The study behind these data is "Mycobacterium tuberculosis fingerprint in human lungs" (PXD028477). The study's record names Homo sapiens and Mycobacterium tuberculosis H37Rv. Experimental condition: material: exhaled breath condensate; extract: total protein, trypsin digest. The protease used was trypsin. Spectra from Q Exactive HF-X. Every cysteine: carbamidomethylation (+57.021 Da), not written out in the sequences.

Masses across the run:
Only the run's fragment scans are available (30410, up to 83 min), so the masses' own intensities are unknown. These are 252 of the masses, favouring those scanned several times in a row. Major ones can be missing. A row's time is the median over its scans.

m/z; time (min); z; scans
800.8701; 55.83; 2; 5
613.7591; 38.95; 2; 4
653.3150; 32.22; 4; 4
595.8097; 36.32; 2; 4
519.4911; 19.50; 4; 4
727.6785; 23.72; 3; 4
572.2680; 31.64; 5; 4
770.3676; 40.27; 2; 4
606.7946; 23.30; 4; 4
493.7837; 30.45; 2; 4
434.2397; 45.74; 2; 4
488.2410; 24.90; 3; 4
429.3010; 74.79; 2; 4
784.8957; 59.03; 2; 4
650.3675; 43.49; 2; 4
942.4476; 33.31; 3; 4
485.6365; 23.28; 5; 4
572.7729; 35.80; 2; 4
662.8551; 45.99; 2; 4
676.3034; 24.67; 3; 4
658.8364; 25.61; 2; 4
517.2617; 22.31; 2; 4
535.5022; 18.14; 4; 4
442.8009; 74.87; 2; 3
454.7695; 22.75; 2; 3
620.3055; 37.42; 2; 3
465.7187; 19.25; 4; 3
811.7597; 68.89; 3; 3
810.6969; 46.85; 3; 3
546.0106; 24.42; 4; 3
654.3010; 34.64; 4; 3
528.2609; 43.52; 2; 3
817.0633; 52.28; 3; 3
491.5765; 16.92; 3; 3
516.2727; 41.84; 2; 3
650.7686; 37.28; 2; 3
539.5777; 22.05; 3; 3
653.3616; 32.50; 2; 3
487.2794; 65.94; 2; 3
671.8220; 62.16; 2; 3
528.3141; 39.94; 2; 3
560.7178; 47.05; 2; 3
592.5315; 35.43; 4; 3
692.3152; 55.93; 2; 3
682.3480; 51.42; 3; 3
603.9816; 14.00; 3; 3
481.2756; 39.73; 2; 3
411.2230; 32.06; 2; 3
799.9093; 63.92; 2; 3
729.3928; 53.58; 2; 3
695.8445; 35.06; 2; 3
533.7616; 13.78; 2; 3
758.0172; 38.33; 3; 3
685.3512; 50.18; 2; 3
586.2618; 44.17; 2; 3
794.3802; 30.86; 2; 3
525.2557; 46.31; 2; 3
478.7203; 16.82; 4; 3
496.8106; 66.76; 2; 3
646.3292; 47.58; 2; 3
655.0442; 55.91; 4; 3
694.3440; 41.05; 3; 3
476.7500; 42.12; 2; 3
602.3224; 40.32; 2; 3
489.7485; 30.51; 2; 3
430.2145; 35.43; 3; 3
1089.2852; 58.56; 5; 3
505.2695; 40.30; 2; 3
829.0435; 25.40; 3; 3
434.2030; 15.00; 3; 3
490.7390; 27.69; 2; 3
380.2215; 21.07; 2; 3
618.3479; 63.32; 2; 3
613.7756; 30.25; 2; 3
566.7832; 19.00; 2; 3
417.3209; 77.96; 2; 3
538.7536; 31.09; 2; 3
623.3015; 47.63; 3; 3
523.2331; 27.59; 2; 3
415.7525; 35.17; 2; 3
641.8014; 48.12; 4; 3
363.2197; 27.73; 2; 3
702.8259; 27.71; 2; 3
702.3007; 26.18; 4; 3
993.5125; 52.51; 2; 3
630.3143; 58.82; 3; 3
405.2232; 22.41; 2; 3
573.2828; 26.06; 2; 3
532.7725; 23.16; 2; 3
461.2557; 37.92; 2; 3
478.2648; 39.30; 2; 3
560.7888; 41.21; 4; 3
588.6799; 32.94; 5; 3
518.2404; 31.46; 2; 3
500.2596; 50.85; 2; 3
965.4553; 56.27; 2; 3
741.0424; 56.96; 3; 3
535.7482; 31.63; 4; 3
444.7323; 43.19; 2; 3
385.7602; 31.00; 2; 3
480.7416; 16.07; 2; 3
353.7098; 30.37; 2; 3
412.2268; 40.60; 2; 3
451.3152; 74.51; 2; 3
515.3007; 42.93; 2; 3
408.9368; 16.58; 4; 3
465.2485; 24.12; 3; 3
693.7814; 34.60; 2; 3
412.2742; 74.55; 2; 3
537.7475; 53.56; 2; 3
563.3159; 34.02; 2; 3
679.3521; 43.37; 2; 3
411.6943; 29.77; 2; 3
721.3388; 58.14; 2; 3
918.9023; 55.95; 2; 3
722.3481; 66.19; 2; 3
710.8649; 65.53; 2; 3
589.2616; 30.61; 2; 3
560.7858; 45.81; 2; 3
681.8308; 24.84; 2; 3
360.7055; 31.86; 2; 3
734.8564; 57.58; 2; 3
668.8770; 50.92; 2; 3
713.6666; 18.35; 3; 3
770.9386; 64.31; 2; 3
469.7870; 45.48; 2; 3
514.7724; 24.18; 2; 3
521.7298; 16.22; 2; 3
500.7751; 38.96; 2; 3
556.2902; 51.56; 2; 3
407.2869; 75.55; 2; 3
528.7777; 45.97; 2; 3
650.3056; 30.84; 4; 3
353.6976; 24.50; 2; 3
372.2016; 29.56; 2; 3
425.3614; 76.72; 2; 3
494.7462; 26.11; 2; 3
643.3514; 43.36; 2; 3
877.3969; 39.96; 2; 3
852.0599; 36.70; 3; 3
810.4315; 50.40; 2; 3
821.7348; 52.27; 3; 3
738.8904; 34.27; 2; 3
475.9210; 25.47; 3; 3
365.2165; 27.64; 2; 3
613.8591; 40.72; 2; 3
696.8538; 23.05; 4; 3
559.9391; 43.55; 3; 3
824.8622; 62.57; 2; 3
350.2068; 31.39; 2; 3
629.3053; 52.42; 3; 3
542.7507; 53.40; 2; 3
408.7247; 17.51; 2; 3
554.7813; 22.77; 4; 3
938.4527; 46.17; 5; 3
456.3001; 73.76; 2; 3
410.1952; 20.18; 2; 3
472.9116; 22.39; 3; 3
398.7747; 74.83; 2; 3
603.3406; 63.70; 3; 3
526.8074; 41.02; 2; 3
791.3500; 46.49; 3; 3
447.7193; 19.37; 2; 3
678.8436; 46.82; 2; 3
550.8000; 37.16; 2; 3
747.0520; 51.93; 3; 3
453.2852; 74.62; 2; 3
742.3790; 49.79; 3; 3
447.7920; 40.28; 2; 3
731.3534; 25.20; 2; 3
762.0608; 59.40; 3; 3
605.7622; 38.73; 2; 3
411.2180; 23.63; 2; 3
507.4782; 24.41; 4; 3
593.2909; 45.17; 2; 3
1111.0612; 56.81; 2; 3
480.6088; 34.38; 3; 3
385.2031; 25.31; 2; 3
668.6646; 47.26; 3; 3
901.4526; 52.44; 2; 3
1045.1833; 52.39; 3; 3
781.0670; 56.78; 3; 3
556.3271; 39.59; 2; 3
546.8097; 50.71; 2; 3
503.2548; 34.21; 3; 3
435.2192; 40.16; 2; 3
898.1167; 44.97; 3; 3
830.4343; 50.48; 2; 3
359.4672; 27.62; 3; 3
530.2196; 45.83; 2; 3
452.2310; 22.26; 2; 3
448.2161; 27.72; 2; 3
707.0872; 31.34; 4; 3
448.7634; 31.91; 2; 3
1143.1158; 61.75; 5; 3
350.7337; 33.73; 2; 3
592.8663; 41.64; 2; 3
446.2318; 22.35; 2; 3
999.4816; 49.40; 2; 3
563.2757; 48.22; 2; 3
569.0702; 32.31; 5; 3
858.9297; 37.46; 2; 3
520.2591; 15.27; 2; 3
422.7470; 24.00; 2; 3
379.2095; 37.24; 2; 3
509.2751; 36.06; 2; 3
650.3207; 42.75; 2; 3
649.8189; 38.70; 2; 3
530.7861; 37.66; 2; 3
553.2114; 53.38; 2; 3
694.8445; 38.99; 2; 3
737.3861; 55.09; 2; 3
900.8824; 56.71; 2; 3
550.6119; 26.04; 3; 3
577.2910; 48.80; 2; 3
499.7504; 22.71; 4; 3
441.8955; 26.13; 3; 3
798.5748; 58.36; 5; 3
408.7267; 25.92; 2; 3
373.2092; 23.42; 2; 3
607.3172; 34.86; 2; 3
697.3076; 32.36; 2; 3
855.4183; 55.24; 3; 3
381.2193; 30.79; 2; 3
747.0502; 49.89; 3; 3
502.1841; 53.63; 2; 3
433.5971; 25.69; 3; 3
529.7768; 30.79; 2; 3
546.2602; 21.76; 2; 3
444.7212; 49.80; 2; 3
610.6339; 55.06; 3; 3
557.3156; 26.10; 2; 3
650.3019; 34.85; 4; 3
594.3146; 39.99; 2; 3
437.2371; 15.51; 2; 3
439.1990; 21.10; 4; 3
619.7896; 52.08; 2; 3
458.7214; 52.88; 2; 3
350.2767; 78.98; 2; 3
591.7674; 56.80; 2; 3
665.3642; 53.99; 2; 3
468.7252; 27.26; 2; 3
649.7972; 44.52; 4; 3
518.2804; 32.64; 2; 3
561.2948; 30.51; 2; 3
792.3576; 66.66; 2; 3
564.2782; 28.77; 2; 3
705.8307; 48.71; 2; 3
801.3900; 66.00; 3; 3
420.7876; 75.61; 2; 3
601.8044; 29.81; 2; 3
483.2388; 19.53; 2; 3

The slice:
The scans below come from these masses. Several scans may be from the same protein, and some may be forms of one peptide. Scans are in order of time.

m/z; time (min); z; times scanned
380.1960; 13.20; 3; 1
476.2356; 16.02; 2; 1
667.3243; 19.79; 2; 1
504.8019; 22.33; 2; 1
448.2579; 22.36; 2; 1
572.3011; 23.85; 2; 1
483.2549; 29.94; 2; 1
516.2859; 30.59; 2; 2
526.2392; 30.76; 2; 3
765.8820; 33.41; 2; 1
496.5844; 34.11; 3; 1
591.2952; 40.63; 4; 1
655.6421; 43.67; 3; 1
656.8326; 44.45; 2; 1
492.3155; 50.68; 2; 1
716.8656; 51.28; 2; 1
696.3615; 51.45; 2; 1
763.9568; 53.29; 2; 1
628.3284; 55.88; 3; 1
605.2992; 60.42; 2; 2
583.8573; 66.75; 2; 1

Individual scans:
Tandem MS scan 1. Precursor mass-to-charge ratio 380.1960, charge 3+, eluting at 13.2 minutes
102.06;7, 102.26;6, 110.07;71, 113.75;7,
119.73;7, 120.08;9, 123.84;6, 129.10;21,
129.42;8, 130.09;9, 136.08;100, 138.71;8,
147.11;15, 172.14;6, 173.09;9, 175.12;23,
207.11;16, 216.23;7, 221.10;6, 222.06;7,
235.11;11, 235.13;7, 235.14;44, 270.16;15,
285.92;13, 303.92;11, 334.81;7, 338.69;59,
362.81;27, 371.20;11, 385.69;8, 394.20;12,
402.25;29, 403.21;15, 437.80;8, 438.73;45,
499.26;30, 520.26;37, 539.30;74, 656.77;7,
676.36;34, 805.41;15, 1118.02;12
What each peak is: 175.12 y1+ +R; 402.25 y3+ +NI; 539.30 y4+ +H; 270.16 y4++; 676.36 y5+ +H; 338.69 y5++; 805.41 y6+ +E; 403.21 y6++; 438.73 y7++ +A; 520.26 y8++ +Y; 394.20 y6-H2O++; 235.14 a2+; 207.11 internal-YA-CO; 235.11 internal-YA; 102.06 imm. E; 110.07 imm. H; 136.08 imm. Y
Possible sequences:
1. VYAEHHNIR (99%)

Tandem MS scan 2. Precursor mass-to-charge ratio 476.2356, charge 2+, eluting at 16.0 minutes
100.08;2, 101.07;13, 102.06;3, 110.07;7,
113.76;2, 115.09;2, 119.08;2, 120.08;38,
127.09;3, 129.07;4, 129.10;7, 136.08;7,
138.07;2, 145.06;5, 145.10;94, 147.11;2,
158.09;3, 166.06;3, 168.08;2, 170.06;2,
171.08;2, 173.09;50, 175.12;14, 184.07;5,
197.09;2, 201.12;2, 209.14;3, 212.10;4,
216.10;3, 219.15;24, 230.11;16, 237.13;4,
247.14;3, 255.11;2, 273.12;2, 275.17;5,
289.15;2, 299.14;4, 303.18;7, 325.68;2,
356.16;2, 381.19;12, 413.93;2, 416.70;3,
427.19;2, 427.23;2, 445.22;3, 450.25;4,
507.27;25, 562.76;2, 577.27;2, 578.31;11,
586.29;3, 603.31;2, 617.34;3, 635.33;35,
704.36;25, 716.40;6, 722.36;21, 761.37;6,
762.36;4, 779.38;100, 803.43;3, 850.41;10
What each peak is: 175.12 y1+ +R; 303.18 y3+ +GA; 450.25 y4+ +F; 507.27 y5+ +G; 578.31 y6+ +A; 635.33 y7+ +G; 722.36 y8+ +S; 779.38 y9+ +G; 850.41 y10+ +A; 173.09 b2+ +TA; 230.11 b3+ +G; 158.09 y1-NH3+; 761.37 y9-H2O+; 762.36 y9-NH3+; 381.19 y9-H2O++; 416.70 y10-H2O++; 212.10 b3-H2O+; 299.14 b4-H2O+; 356.16 b5-H2O+; 427.19 b6-H2O+; 145.10 a2+; 101.07 internal-AG-CO; 129.07 internal-AG; 145.06 internal-GS; 216.10 internal-AGS; 273.12 internal-AGSG; 120.08 imm. F
Possible sequences:
1. TAGSGAGFGAR (99%)

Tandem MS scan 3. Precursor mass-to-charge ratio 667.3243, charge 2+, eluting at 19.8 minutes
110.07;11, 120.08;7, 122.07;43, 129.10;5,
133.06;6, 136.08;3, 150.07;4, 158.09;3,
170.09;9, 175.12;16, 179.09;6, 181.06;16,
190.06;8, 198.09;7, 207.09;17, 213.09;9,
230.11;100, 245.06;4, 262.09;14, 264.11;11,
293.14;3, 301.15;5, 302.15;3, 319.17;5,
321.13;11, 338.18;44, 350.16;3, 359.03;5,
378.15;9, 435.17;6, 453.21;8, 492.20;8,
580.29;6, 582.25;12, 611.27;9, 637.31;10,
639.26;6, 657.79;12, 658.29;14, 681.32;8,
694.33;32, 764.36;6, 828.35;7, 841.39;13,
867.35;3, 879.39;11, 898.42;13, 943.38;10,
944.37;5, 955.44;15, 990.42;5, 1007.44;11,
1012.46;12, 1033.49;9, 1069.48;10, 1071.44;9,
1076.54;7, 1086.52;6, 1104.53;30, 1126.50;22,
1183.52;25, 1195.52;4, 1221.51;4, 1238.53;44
What each peak is: 133.06 y1+ +N; 230.11 y2+ +P; 301.15 y3+ +A; 764.36 y8+; 1033.49 b11+; 1104.53 b12+ +A; 213.09 y2-NH3+; 1086.52 b12-H2O+; 1076.54 a12+; 120.08 imm. F
Possible sequences:
1. KPGETGGTFSAAPN (60%)
2. something unlisted (40%)

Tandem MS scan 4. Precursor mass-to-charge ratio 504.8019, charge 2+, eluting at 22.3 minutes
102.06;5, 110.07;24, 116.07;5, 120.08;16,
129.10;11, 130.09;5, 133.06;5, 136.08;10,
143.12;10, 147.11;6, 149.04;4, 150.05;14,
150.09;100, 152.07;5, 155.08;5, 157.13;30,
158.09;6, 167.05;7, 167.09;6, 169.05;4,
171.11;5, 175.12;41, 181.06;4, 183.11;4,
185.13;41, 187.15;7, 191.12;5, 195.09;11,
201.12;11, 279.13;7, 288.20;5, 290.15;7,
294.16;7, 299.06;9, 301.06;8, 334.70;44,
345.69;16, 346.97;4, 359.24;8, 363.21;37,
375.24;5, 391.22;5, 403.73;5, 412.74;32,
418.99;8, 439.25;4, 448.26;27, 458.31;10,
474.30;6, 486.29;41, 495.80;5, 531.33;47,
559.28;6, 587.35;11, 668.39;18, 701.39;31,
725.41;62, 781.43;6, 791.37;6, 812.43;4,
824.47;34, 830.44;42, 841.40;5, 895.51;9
What each peak is: 175.12 y1+ +R; 375.24 y3+ +TV; 474.30 y4+ +V; 531.33 y5+ +G; 668.39 y6+ +H; 334.70 y6++; 725.41 y7+ +G; 363.21 y7++; 824.47 y8+ +V; 412.74 y8++; 895.51 y9+ +A; 448.26 y9++; 185.13 b2+ +IA; 158.09 y1-NH3+; 403.73 y8-H2O++; 439.25 y9-H2O++; 157.13 a2+; 495.80 parent-H2O++; 143.12 internal-AV-CO; 167.09 internal-GH-CO; 171.11 internal-AV; 183.11 internal-VT-H2O; 195.09 internal-GH; 201.12 internal-VT; 294.16 internal-VGH; 110.07 imm. H
Possible sequences:
1. IAVGHGVTVR (99%)

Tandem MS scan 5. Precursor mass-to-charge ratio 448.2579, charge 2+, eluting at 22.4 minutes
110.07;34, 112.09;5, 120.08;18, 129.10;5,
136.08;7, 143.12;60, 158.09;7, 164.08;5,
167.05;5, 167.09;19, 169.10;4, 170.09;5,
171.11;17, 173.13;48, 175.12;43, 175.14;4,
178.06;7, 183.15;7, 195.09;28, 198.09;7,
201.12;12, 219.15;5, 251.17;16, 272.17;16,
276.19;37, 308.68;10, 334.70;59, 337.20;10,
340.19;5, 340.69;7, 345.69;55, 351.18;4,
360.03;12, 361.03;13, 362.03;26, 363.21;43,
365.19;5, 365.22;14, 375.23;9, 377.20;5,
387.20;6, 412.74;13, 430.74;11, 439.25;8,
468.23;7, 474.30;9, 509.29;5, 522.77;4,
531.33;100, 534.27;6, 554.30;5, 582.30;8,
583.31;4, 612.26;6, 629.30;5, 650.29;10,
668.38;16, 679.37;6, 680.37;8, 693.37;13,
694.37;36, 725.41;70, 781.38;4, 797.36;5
Relative to scan 4, the neutral mass is about 113.09 Da lighter. The peaks in common include scan 4's y3+, y4+, y5+, y6+, y6++, y7+, y7++ and y8++.
What each peak is: 175.12 y1+ +R; 375.23 y3+ +TV; 474.30 y4+ +V; 531.33 y5+ +G; 668.38 y6+ +H; 334.70 y6++; 725.41 y7+ +G; 363.21 y7++; 412.74 y8++ +V; 171.11 b2+ +AV; 365.19 b4+ +GH; 158.09 y1-NH3+; 143.12 a2+; 337.20 a4+; 439.25 parent-H2O++; 167.09 internal-GH-CO; 173.13 internal-VT-CO; 195.09 internal-GH; 201.12 internal-VT; 351.18 internal-VGHG; 110.07 imm. H; 112.09 imm. R-NH3
Possible sequences:
1. AVGHGVTVR (99%)

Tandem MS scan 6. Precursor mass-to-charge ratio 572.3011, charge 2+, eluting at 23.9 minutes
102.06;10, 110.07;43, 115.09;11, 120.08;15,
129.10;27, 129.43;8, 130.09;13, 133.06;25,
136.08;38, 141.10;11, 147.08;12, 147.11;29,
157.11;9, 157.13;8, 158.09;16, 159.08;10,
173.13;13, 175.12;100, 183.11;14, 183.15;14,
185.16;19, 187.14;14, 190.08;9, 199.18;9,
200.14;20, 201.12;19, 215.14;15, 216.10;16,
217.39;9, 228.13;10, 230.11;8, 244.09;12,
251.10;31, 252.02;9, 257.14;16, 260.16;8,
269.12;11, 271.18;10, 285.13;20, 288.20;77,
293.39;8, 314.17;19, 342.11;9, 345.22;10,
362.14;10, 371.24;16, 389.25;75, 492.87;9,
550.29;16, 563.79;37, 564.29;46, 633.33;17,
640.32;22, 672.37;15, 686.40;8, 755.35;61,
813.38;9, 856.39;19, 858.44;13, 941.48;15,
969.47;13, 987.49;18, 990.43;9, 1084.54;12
What each peak is: 175.12 y1+ +R; 288.20 y2+ +I; 389.25 y3+ +T; 672.37 y6+ +PAD; 858.44 y7+ +W; 987.49 y8+ +E; 640.32 b5+; 755.35 b6+ +D; 856.39 b7+ +T; 969.47 b8+ +I; 157.11 y1-H2O+; 158.09 y1-NH3+; 271.18 y2-NH3+; 371.24 y3-H2O+; 269.12 b2-NH3+; 941.48 a8+; 563.79 parent-NH3++; 187.14 internal-TI-CO; 215.14 internal-TI; 102.06 imm. E; 564.29 parent-NH3++ iso1
Possible sequences:
1. REWPADTIR (99%)

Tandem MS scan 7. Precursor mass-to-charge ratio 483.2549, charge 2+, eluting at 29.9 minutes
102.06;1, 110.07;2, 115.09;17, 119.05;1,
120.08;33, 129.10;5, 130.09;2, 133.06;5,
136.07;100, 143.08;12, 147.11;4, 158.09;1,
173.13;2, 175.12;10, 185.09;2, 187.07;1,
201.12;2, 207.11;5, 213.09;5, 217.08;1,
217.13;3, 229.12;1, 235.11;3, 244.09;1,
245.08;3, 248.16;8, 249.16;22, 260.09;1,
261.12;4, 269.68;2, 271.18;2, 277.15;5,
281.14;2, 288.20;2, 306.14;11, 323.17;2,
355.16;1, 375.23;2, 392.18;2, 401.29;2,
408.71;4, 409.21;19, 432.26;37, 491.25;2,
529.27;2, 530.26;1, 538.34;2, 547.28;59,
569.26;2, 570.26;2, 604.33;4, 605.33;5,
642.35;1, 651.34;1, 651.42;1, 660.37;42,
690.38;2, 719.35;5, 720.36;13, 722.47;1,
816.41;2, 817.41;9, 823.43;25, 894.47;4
What each peak is: 175.12 y1+ +R; 288.20 y2+ +L; 375.23 y3+ +S; 432.26 y4+ +G; 547.28 y5+ +D; 660.37 y6+ +L; 823.43 y7+ +Y; 894.47 y8+ +A; 143.08 b2+ +AA; 306.14 b3+ +Y; 158.09 y1-NH3+; 271.18 y2-NH3+; 529.27 y5-H2O+; 530.26 y5-NH3+; 642.35 y6-H2O+; 115.09 a2+; 173.13 internal-SL-CO; 201.12 internal-SL; 207.11 internal-AY-CO; 229.12 internal-LD; 235.11 internal-AY; 249.16 internal-YL-CO; 260.09 internal-DGS; 277.15 internal-YL; 392.18 internal-YLD; 136.07 imm. Y
Possible sequences:
1. AAYLDGSLR (99%)
Likely co-fragmented peptide: FPDLNETK/2 at m/z 482.24, with 147.11 y1+; 248.16 y2+; 491.25 y4+; 604.33 y5+; 719.35 y6+; 816.41 y7+

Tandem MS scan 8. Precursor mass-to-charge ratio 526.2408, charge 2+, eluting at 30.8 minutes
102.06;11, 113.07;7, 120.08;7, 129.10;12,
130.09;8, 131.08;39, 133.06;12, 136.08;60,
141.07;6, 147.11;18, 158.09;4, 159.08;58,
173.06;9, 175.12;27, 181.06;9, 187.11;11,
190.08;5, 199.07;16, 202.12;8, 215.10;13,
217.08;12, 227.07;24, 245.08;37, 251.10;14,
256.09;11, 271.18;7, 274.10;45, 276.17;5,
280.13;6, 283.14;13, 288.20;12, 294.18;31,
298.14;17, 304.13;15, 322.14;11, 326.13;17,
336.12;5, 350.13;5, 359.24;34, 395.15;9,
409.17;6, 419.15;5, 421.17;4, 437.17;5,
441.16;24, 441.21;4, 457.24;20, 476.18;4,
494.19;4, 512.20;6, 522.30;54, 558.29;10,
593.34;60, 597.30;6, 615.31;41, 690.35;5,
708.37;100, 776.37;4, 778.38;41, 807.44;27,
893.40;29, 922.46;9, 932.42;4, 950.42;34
What each peak is: 147.11 y1+ +K; 294.18 y2+ +F; 457.24 y3+ +Y; 558.29 y4+ +T; 615.31 y5+ +G; 778.38 y6+ +Y; 893.40 y7+ +D; 950.42 y8+ +G; 159.08 b2+ +TG; 274.10 b3+ +D; 437.17 b4+ +Y; 494.19 b5+ +G; 129.10 y1-H2O+; 130.09 y1-NH3+; 276.17 y2-H2O+; 597.30 y5-H2O+; 932.42 y8-H2O+; 141.07 b2-H2O+; 256.09 b3-H2O+; 419.15 b4-H2O+; 476.18 b5-H2O+; 131.08 a2+; 409.17 a4+; 173.06 internal-GD; 304.13 internal-YGT-H2O; 322.14 internal-YGT; 336.12 internal-GDY; 120.08 imm. F; 136.08 imm. Y
Possible sequences:
1. TGDYGTYFK (99%)
Likely co-fragmented peptide: EDVDAYALR/2 at m/z 526.26, with 175.12 y1+; 245.08 b2+; 288.20 y2+; 359.24 y3+; 522.30 y4+; 593.34 y5+; 708.37 y6+; 807.44 y7+; 922.46 y8+

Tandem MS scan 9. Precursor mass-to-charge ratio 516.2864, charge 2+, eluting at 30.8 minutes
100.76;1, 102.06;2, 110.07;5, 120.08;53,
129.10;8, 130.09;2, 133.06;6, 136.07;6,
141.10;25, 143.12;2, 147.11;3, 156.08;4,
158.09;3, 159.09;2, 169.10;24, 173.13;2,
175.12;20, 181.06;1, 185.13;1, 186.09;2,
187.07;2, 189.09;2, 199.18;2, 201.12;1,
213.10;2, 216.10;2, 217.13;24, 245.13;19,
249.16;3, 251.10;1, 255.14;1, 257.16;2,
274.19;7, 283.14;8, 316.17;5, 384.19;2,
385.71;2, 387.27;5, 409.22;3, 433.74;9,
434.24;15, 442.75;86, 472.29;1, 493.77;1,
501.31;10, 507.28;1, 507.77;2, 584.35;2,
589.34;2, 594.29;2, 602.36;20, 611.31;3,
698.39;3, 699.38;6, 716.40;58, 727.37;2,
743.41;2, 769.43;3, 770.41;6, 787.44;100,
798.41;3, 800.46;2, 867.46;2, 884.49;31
What each peak is: 175.12 y1+ +R; 274.19 y2+ +V; 387.27 y3+ +L; 501.31 y4+ +N; 602.36 y5+ +T; 716.40 y6+ +N; 787.44 y7+ +A; 884.49 y8+ +P; 442.75 y8++; 245.13 b2+ +FP; 316.17 b3+ +A; 158.09 y1-NH3+; 257.16 y2-NH3+; 584.35 y5-H2O+; 698.39 y6-H2O+; 699.38 y6-NH3+; 769.43 y7-H2O+; 770.41 y7-NH3+; 385.71 y7-NH3++; 867.46 y8-NH3+; 433.74 y8-H2O++; 434.24 y8-NH3++; 217.13 a2+; 507.28 parent-H2O++; 507.77 parent-NH3++; 141.10 internal-PA-CO; 169.10 internal-PA; 186.09 internal-AN; 216.10 internal-NT; 283.14 internal-PAN; 384.19 internal-PANT; 611.31 internal-PANTNL; 120.08 imm. F
Possible sequences:
1. FPANTNLVR (99%)

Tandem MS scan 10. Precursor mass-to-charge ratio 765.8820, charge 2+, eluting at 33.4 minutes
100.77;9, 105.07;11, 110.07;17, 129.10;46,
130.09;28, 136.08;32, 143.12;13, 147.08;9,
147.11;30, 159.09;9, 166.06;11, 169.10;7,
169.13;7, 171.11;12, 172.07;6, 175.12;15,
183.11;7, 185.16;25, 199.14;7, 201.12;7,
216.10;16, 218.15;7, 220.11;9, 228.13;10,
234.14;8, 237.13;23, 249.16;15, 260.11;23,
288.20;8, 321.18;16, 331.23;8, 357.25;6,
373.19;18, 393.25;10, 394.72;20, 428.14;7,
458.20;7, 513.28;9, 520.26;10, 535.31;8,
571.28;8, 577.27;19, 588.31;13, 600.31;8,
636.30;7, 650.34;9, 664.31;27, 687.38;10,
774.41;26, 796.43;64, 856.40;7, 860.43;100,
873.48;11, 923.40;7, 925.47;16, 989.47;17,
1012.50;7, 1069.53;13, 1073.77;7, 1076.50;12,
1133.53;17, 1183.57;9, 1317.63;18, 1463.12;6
What each peak is: 175.12 y1+ +R; 577.27 y5+; 664.31 y6+ +S; 860.43 y8+ +PV; 989.47 y9+ +E; 1076.50 y10+ +S; 1133.53 y11+ +G; 171.11 b2+ +GI; 513.28 y5-CH4SO+; 600.31 y6-CH4SO+; 373.19 y7-H2O++; 796.43 y8-CH4SO+; 925.47 y9-CH4SO+; 1069.53 y11-CH4SO+; 1183.57 y12-CH4SO+; 143.12 a2+
Possible sequences:
1. GILNGSEPVSPASM[+15.9949]R (99%)

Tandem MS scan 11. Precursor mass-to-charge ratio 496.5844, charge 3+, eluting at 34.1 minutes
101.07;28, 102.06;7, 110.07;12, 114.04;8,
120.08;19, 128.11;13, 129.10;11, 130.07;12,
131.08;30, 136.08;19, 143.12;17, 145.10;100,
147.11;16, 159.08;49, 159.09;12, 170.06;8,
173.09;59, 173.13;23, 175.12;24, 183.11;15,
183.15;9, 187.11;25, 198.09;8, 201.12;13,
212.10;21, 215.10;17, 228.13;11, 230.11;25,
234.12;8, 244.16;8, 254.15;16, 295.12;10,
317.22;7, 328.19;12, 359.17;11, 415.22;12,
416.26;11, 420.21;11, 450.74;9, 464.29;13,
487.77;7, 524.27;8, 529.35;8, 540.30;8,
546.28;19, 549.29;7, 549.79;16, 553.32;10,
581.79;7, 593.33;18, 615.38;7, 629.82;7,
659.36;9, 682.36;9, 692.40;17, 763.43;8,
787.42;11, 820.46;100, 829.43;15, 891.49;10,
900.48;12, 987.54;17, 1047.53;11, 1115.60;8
What each peak is: 175.12 y1+ +R; 416.26 y4+ +AAV; 553.32 y5+ +H; 682.36 y6+ +E; 829.43 y7+ +F; 415.22 y7++; 900.48 y8+ +A; 450.74 y8++; 1047.53 y9+ +F; 524.27 y9++; 629.82 y11++ +PN; 420.21 y11+++; 159.08 b2+ +SA; 230.11 b3+ +A; 212.10 b3-H2O+; 131.08 a2+; 359.17 internal-PNF; 102.06 imm. E; 110.07 imm. H; 120.08 imm. F
Possible sequences:
1. SAAPNFAFEHAAVR (99%)

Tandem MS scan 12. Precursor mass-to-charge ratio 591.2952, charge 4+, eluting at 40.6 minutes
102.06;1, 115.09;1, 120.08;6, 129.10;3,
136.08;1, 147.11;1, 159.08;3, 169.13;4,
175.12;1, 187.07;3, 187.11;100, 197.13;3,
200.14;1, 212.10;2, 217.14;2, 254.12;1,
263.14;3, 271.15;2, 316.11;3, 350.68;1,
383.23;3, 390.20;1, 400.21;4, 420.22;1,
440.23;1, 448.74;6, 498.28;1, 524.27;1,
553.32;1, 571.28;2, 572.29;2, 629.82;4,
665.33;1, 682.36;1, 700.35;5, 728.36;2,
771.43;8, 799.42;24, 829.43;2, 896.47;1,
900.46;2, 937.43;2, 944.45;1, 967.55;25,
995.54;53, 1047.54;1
Relative to scan 11, this peptide measures about 874.42 Da heavier. The peaks in common include scan 11's y5+, y6+, y7+, y8+, y9+, y9++, y11++ and y11+++.
What each peak is: 175.12 y1+ +R; 553.32 y5+; 682.36 y6+ +E; 829.43 y7+ +F; 900.46 y8+ +A; 1047.54 y9+ +F; 524.27 y9++; 629.82 y11++ +PN; 420.22 y11+++; 665.33 y12++ +A; 728.36 b8+; 572.29 y10-H2O++; 944.45 b10-H2O+; 102.06 imm. E; 120.08 imm. F
Possible sequences:
1. KPGETGGTFSAAPNFAFEHAAVR (90%)

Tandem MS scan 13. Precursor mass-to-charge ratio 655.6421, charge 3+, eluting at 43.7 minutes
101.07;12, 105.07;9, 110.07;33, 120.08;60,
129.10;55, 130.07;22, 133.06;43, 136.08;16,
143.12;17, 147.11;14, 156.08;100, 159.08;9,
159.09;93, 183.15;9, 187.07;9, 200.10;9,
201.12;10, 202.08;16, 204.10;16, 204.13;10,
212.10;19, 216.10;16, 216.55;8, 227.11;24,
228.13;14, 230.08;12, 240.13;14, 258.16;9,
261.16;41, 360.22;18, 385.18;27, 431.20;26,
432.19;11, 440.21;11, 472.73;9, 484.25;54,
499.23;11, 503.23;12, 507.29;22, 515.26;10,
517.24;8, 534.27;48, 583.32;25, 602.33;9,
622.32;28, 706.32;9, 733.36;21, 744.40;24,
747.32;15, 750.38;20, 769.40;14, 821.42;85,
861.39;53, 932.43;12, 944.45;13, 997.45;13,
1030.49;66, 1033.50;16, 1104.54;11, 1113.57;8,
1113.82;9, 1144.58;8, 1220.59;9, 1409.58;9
Against scan 12, the neutral mass is about 397.25 Da lighter. Moved by the same mass, divided by the ion's charge: scan 12's y5+ to 156.08 (y1+ here), y7+ to 432.19 (y3+ here), y8+ to 503.23 (y4+ here), y11++ to 431.20 (y7++ here).
What each peak is: 156.08 y1+ +H; 432.19 y3+ +FE; 503.23 y4+ +A; 861.39 y7+ +PNF; 431.20 y7++; 932.43 y8+ +A; 1033.50 b11+; 1104.54 b12+ +A; 105.07 b2-NH3++; 944.45 b10-H2O+; 472.73 b10-H2O++; 216.10 internal-TGG; 240.13 internal-AAP; 706.32 internal-PNFAFE; 110.07 imm. H; 120.08 imm. F
Possible sequences:
1. KPGETGGTFSAAPNFAFEH (90%)

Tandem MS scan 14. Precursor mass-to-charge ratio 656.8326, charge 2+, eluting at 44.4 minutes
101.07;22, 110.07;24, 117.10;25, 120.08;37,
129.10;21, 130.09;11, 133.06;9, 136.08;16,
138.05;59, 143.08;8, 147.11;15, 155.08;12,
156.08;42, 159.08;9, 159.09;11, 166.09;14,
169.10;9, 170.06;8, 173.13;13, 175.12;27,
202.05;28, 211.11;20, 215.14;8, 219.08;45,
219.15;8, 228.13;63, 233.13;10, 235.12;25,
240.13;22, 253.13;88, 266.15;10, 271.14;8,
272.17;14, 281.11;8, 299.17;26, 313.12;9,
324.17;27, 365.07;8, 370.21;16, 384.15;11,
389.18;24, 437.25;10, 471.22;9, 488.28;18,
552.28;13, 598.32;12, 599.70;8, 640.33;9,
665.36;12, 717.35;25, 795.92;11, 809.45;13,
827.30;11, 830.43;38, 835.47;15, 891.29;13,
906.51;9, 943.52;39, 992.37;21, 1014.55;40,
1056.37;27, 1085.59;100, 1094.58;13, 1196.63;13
What each peak is: 156.08 y1+ +H; 253.13 y2+ +P; 324.17 y3+ +A; 437.25 y4+ +I; 552.28 y5+ +D; 665.36 y6+ +I; 835.47 y8+ +GL; 906.51 y9+ +A; 1094.58 y11+ +TS; 219.08 b2+ +AM[+15.9949]; 235.12 y2-H2O+; 155.08 b2-CH4SO+; 471.22 b6-CH4SO+; 110.07 imm. H
Possible sequences:
1. AM[+15.9949]TSAGLIDIAPH (99%)

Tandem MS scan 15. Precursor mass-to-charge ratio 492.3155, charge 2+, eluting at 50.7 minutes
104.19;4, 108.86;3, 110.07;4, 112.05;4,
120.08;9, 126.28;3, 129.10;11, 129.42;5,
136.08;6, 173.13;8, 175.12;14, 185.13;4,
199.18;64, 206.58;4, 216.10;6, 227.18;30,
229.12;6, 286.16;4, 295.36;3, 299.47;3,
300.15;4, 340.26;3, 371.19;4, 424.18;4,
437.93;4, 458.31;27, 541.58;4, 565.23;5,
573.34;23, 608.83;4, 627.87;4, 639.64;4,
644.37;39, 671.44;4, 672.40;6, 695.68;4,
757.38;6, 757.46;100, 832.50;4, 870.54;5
What each peak is: 175.12 y1+ +R; 458.31 y4+ +AIV; 573.34 y5+ +D; 644.37 y6+ +A; 757.46 y7+ +L; 870.54 y8+ +I; 227.18 b2+ +LI; 340.26 b3+ +L; 199.18 a2+; 185.13 internal-LA; 300.15 internal-LAD; 371.19 internal-LADA
Possible sequences:
1. LILADAIVR (98%)

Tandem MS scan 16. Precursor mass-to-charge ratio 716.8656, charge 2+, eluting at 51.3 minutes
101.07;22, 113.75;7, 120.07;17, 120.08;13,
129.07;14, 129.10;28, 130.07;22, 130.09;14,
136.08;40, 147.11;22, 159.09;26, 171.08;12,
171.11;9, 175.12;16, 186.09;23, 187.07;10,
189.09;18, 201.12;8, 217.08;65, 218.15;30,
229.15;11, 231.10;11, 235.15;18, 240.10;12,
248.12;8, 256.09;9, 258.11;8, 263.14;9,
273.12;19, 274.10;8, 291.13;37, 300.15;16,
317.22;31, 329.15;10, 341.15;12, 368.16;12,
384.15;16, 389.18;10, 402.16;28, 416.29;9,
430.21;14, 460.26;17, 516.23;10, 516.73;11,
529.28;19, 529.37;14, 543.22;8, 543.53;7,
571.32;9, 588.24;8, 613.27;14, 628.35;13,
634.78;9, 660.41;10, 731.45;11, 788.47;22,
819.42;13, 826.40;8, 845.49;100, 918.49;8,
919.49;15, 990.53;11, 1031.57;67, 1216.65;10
What each peak is: 147.11 y1+ +K; 218.15 y2+ +A; 317.22 y3+ +V; 416.29 y4+ +V; 529.37 y5+ +L; 660.41 y6+ +M; 731.45 y7+ +A; 788.47 y8+ +G; 845.49 y9+ +G; 1031.57 y10+ +W; 1216.65 y12+ +GQ; 217.08 b2+ +TD; 274.10 b3+ +G; 402.16 b4+ +Q; 588.24 b5+ +W; 129.10 y1-H2O+; 130.09 y1-NH3+; 201.12 y2-NH3+; 256.09 b3-H2O+; 384.15 b4-H2O+; 189.09 a2+; 129.07 internal-GA; 171.11 internal-VA; 186.09 internal-GQ; 101.07 imm. Q; 159.09 imm. W
Possible sequences:
1. TDGQWGGAMLVVAK (99%)

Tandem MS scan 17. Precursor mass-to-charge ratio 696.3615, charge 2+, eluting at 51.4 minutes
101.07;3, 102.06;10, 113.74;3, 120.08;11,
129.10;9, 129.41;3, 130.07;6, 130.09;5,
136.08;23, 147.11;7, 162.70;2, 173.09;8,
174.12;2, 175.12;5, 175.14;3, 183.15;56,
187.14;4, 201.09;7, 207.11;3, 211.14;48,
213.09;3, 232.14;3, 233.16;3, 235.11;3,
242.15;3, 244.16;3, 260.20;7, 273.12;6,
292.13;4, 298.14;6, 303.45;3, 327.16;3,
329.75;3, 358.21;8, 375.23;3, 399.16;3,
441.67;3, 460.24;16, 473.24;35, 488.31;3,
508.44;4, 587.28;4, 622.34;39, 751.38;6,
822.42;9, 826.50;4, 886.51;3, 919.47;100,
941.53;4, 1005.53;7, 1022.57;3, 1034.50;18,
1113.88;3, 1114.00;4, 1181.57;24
What each peak is: 175.12 y1+ +R; 232.14 y2+ +G; 622.34 y6+; 751.38 y7+ +E; 822.42 y8+ +A; 919.47 y9+ +P; 460.24 y9++; 1034.50 y10+ +D; 1181.57 y11+ +F; 211.14 b2+ +PL; 358.21 b3+ +F; 473.24 b4+ +D; 183.15 a2+; 173.09 internal-AE-CO; 201.09 internal-AE; 213.09 internal-DP; 298.14 internal-PAE; 102.06 imm. E; 120.08 imm. F
Possible sequences:
1. PLFDPAEPGHVGR (90%)

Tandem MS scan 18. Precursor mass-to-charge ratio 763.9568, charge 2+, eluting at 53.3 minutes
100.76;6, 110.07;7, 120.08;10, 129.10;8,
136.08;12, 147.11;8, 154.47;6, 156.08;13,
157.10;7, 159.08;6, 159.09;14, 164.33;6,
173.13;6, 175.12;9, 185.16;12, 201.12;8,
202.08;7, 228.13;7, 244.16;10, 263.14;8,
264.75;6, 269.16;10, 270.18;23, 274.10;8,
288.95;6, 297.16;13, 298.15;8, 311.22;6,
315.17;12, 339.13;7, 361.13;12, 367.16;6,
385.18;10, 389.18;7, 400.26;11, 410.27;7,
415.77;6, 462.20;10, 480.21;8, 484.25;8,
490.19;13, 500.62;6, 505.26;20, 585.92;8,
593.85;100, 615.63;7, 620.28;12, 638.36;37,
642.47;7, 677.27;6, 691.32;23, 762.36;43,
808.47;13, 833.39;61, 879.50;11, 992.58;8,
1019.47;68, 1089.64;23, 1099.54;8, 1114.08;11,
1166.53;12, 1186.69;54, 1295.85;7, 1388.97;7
What each peak is: 175.12 y1+ +R; 638.36 y6+; 808.47 y8+ +AV; 879.50 y9+ +A; 992.58 y10+ +L; 1089.64 y11+ +P; 1186.69 y12+ +P; 593.85 y12++; 157.10 b2+ +VG; 270.18 b3+ +I; 129.10 a2+
Possible sequences:
1. VGIAPPLAAVPAPTPR (99%)

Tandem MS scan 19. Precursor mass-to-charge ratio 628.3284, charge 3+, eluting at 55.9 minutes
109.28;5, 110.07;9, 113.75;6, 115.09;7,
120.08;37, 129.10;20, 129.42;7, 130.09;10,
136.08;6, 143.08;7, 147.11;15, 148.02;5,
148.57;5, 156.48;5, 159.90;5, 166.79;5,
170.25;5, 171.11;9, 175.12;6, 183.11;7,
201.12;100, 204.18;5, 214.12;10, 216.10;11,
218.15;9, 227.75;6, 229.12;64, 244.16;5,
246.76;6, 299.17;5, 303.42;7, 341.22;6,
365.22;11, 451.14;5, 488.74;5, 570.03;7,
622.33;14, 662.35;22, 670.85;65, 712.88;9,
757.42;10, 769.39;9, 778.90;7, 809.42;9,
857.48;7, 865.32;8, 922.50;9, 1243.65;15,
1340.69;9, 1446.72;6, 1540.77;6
What each peak is: 147.11 y1+ +K; 218.15 y2+ +A; 365.22 y3+ +F; 183.11 y3++; 662.35 y6+ +PAE; 809.42 y7+ +F; 922.50 y8+ +L; 1243.65 y11+ +PSH; 622.33 y11++; 1340.69 y12+ +P; 670.85 y12++; 229.12 b2+ +DL; 129.10 y1-H2O+; 130.09 y1-NH3+; 769.39 y14-H2O++; 201.12 a2+; 214.12 internal-VN; 216.10 internal-NT; 110.07 imm. H; 120.08 imm. F
Possible sequences:
1. DLVNTPPSHLFPAEFAK (99%)

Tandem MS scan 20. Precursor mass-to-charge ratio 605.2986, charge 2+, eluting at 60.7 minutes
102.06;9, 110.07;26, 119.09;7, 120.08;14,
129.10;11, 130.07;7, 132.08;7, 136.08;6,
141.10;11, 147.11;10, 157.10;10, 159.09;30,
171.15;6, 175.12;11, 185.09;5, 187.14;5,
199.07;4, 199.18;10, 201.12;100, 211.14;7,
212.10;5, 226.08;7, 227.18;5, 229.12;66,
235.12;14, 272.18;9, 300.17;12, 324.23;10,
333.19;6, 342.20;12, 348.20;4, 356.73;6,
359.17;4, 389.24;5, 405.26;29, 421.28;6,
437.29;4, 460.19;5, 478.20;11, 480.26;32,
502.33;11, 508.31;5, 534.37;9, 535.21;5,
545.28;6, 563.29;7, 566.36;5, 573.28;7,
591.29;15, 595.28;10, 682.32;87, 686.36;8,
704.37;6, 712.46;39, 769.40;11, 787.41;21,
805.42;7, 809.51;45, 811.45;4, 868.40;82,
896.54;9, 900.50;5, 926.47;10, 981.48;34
What each peak is: 175.12 y1+ +R; 333.19 y3+ +SA; 480.26 y4+ +F; 595.28 y5+ +D; 682.32 y6+ +S; 868.40 y7+ +W; 981.48 y8+ +L; 229.12 b2+ +DI; 342.20 b3+ +L; 201.12 a2+; 199.18 internal-IL-CO; 227.18 internal-IL; 272.18 internal-LW-CO; 300.17 internal-LW; 120.08 imm. F; 159.09 imm. W
Possible sequences:
1. DILWSDFSAR (99%)
Likely co-fragmented peptide: ENPHILTLSPPILLEK/3 at m/z 605.35, with 147.11 y1+; 389.24 y3+; 478.20 b4+; 502.33 y4+; 591.29 b5+; 704.37 b6+; 712.46 y6+; 805.42 b7+; 809.51 y7+; 896.54 y8+

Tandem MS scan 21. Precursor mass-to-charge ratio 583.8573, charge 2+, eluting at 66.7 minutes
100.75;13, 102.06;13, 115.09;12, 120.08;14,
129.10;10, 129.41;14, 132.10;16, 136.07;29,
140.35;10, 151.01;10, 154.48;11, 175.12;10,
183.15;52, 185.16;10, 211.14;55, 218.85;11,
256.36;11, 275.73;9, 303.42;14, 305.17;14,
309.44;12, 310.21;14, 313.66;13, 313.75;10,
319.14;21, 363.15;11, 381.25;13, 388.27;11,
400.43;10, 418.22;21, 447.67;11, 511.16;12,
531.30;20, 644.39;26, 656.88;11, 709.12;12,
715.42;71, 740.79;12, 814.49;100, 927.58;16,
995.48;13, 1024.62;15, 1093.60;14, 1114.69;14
What each peak is: 175.12 y1+ +R; 418.22 y3+ +WG; 531.30 y4+ +L; 644.39 y5+ +I; 715.42 y6+ +A; 814.49 y7+ +V; 927.58 y8+ +L; 1024.62 y9+ +P; 115.09 a2+; 310.21 internal-PLV; 381.25 internal-APLV
Possible sequences:
1. AAPLVAILWGR (99%)

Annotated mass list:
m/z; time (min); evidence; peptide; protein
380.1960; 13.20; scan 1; VYAEHHNIR; Conserved protein (O05293)
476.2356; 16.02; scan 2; TAGSGAGFGAR; Possible secreted protein (P95206)
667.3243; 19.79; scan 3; KPGETGGTFSAAPN (uncertain); fadD32, if the peptide is right
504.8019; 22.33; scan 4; IAVGHGVTVR; fadD32
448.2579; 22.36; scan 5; AVGHGVTVR; fadD32
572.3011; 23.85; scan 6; REWPADTIR; pepA
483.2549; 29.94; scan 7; AAYLDGSLR; fadD32
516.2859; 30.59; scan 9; FPANTNLVR; fadD32
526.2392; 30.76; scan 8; TGDYGTYFK; fadD32
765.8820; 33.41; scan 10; GILNGSEPVSPASM[+15.9949]R; fadD32
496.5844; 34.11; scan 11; SAAPNFAFEHAAVR; fadD32
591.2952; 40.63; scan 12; KPGETGGTFSAAPNFAFEHAAVR; fadD32
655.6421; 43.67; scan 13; KPGETGGTFSAAPNFAFEH; fadD32
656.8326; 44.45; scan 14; AM[+15.9949]TSAGLIDIAPH; iniB
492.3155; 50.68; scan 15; LILADAIVR; pepA
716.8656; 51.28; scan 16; TDGQWGGAMLVVAK; Possible secreted protein (P95206)
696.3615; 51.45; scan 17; PLFDPAEPGHVGR; fadD32
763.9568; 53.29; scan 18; VGIAPPLAAVPAPTPR; Rv3127
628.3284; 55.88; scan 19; DLVNTPPSHLFPAEFAK; pepA
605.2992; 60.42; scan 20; DILWSDFSAR; fadD32
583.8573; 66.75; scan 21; AAPLVAILWGR; ung

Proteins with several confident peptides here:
- Scans 2 and 16: 2 peptides of Possible secreted protein (Rv0398c, P95206). These scans cover residues 109-119 and 124-137 of its 213 residues.
- Scans 4, 5, 7, 8, 9, 10, 11, 12, 13, 17 and 20: 11 peptides of Long-chain-fatty-acid--AMP ligase FadD32 (fadD32, O53580). These scans cover residues 23-31, 61-70, 114-126, 277-299, 316-330, 474-482, 582-591 and 616-624 of its 637 residues. Scan 3 may belong here too.
- Scans 6, 15 and 19: 3 peptides of Probable cytosol aminopeptidase (pepA, P9WHT3). These scans cover residues 99-107, 196-212 and 366-374 of its 515 residues.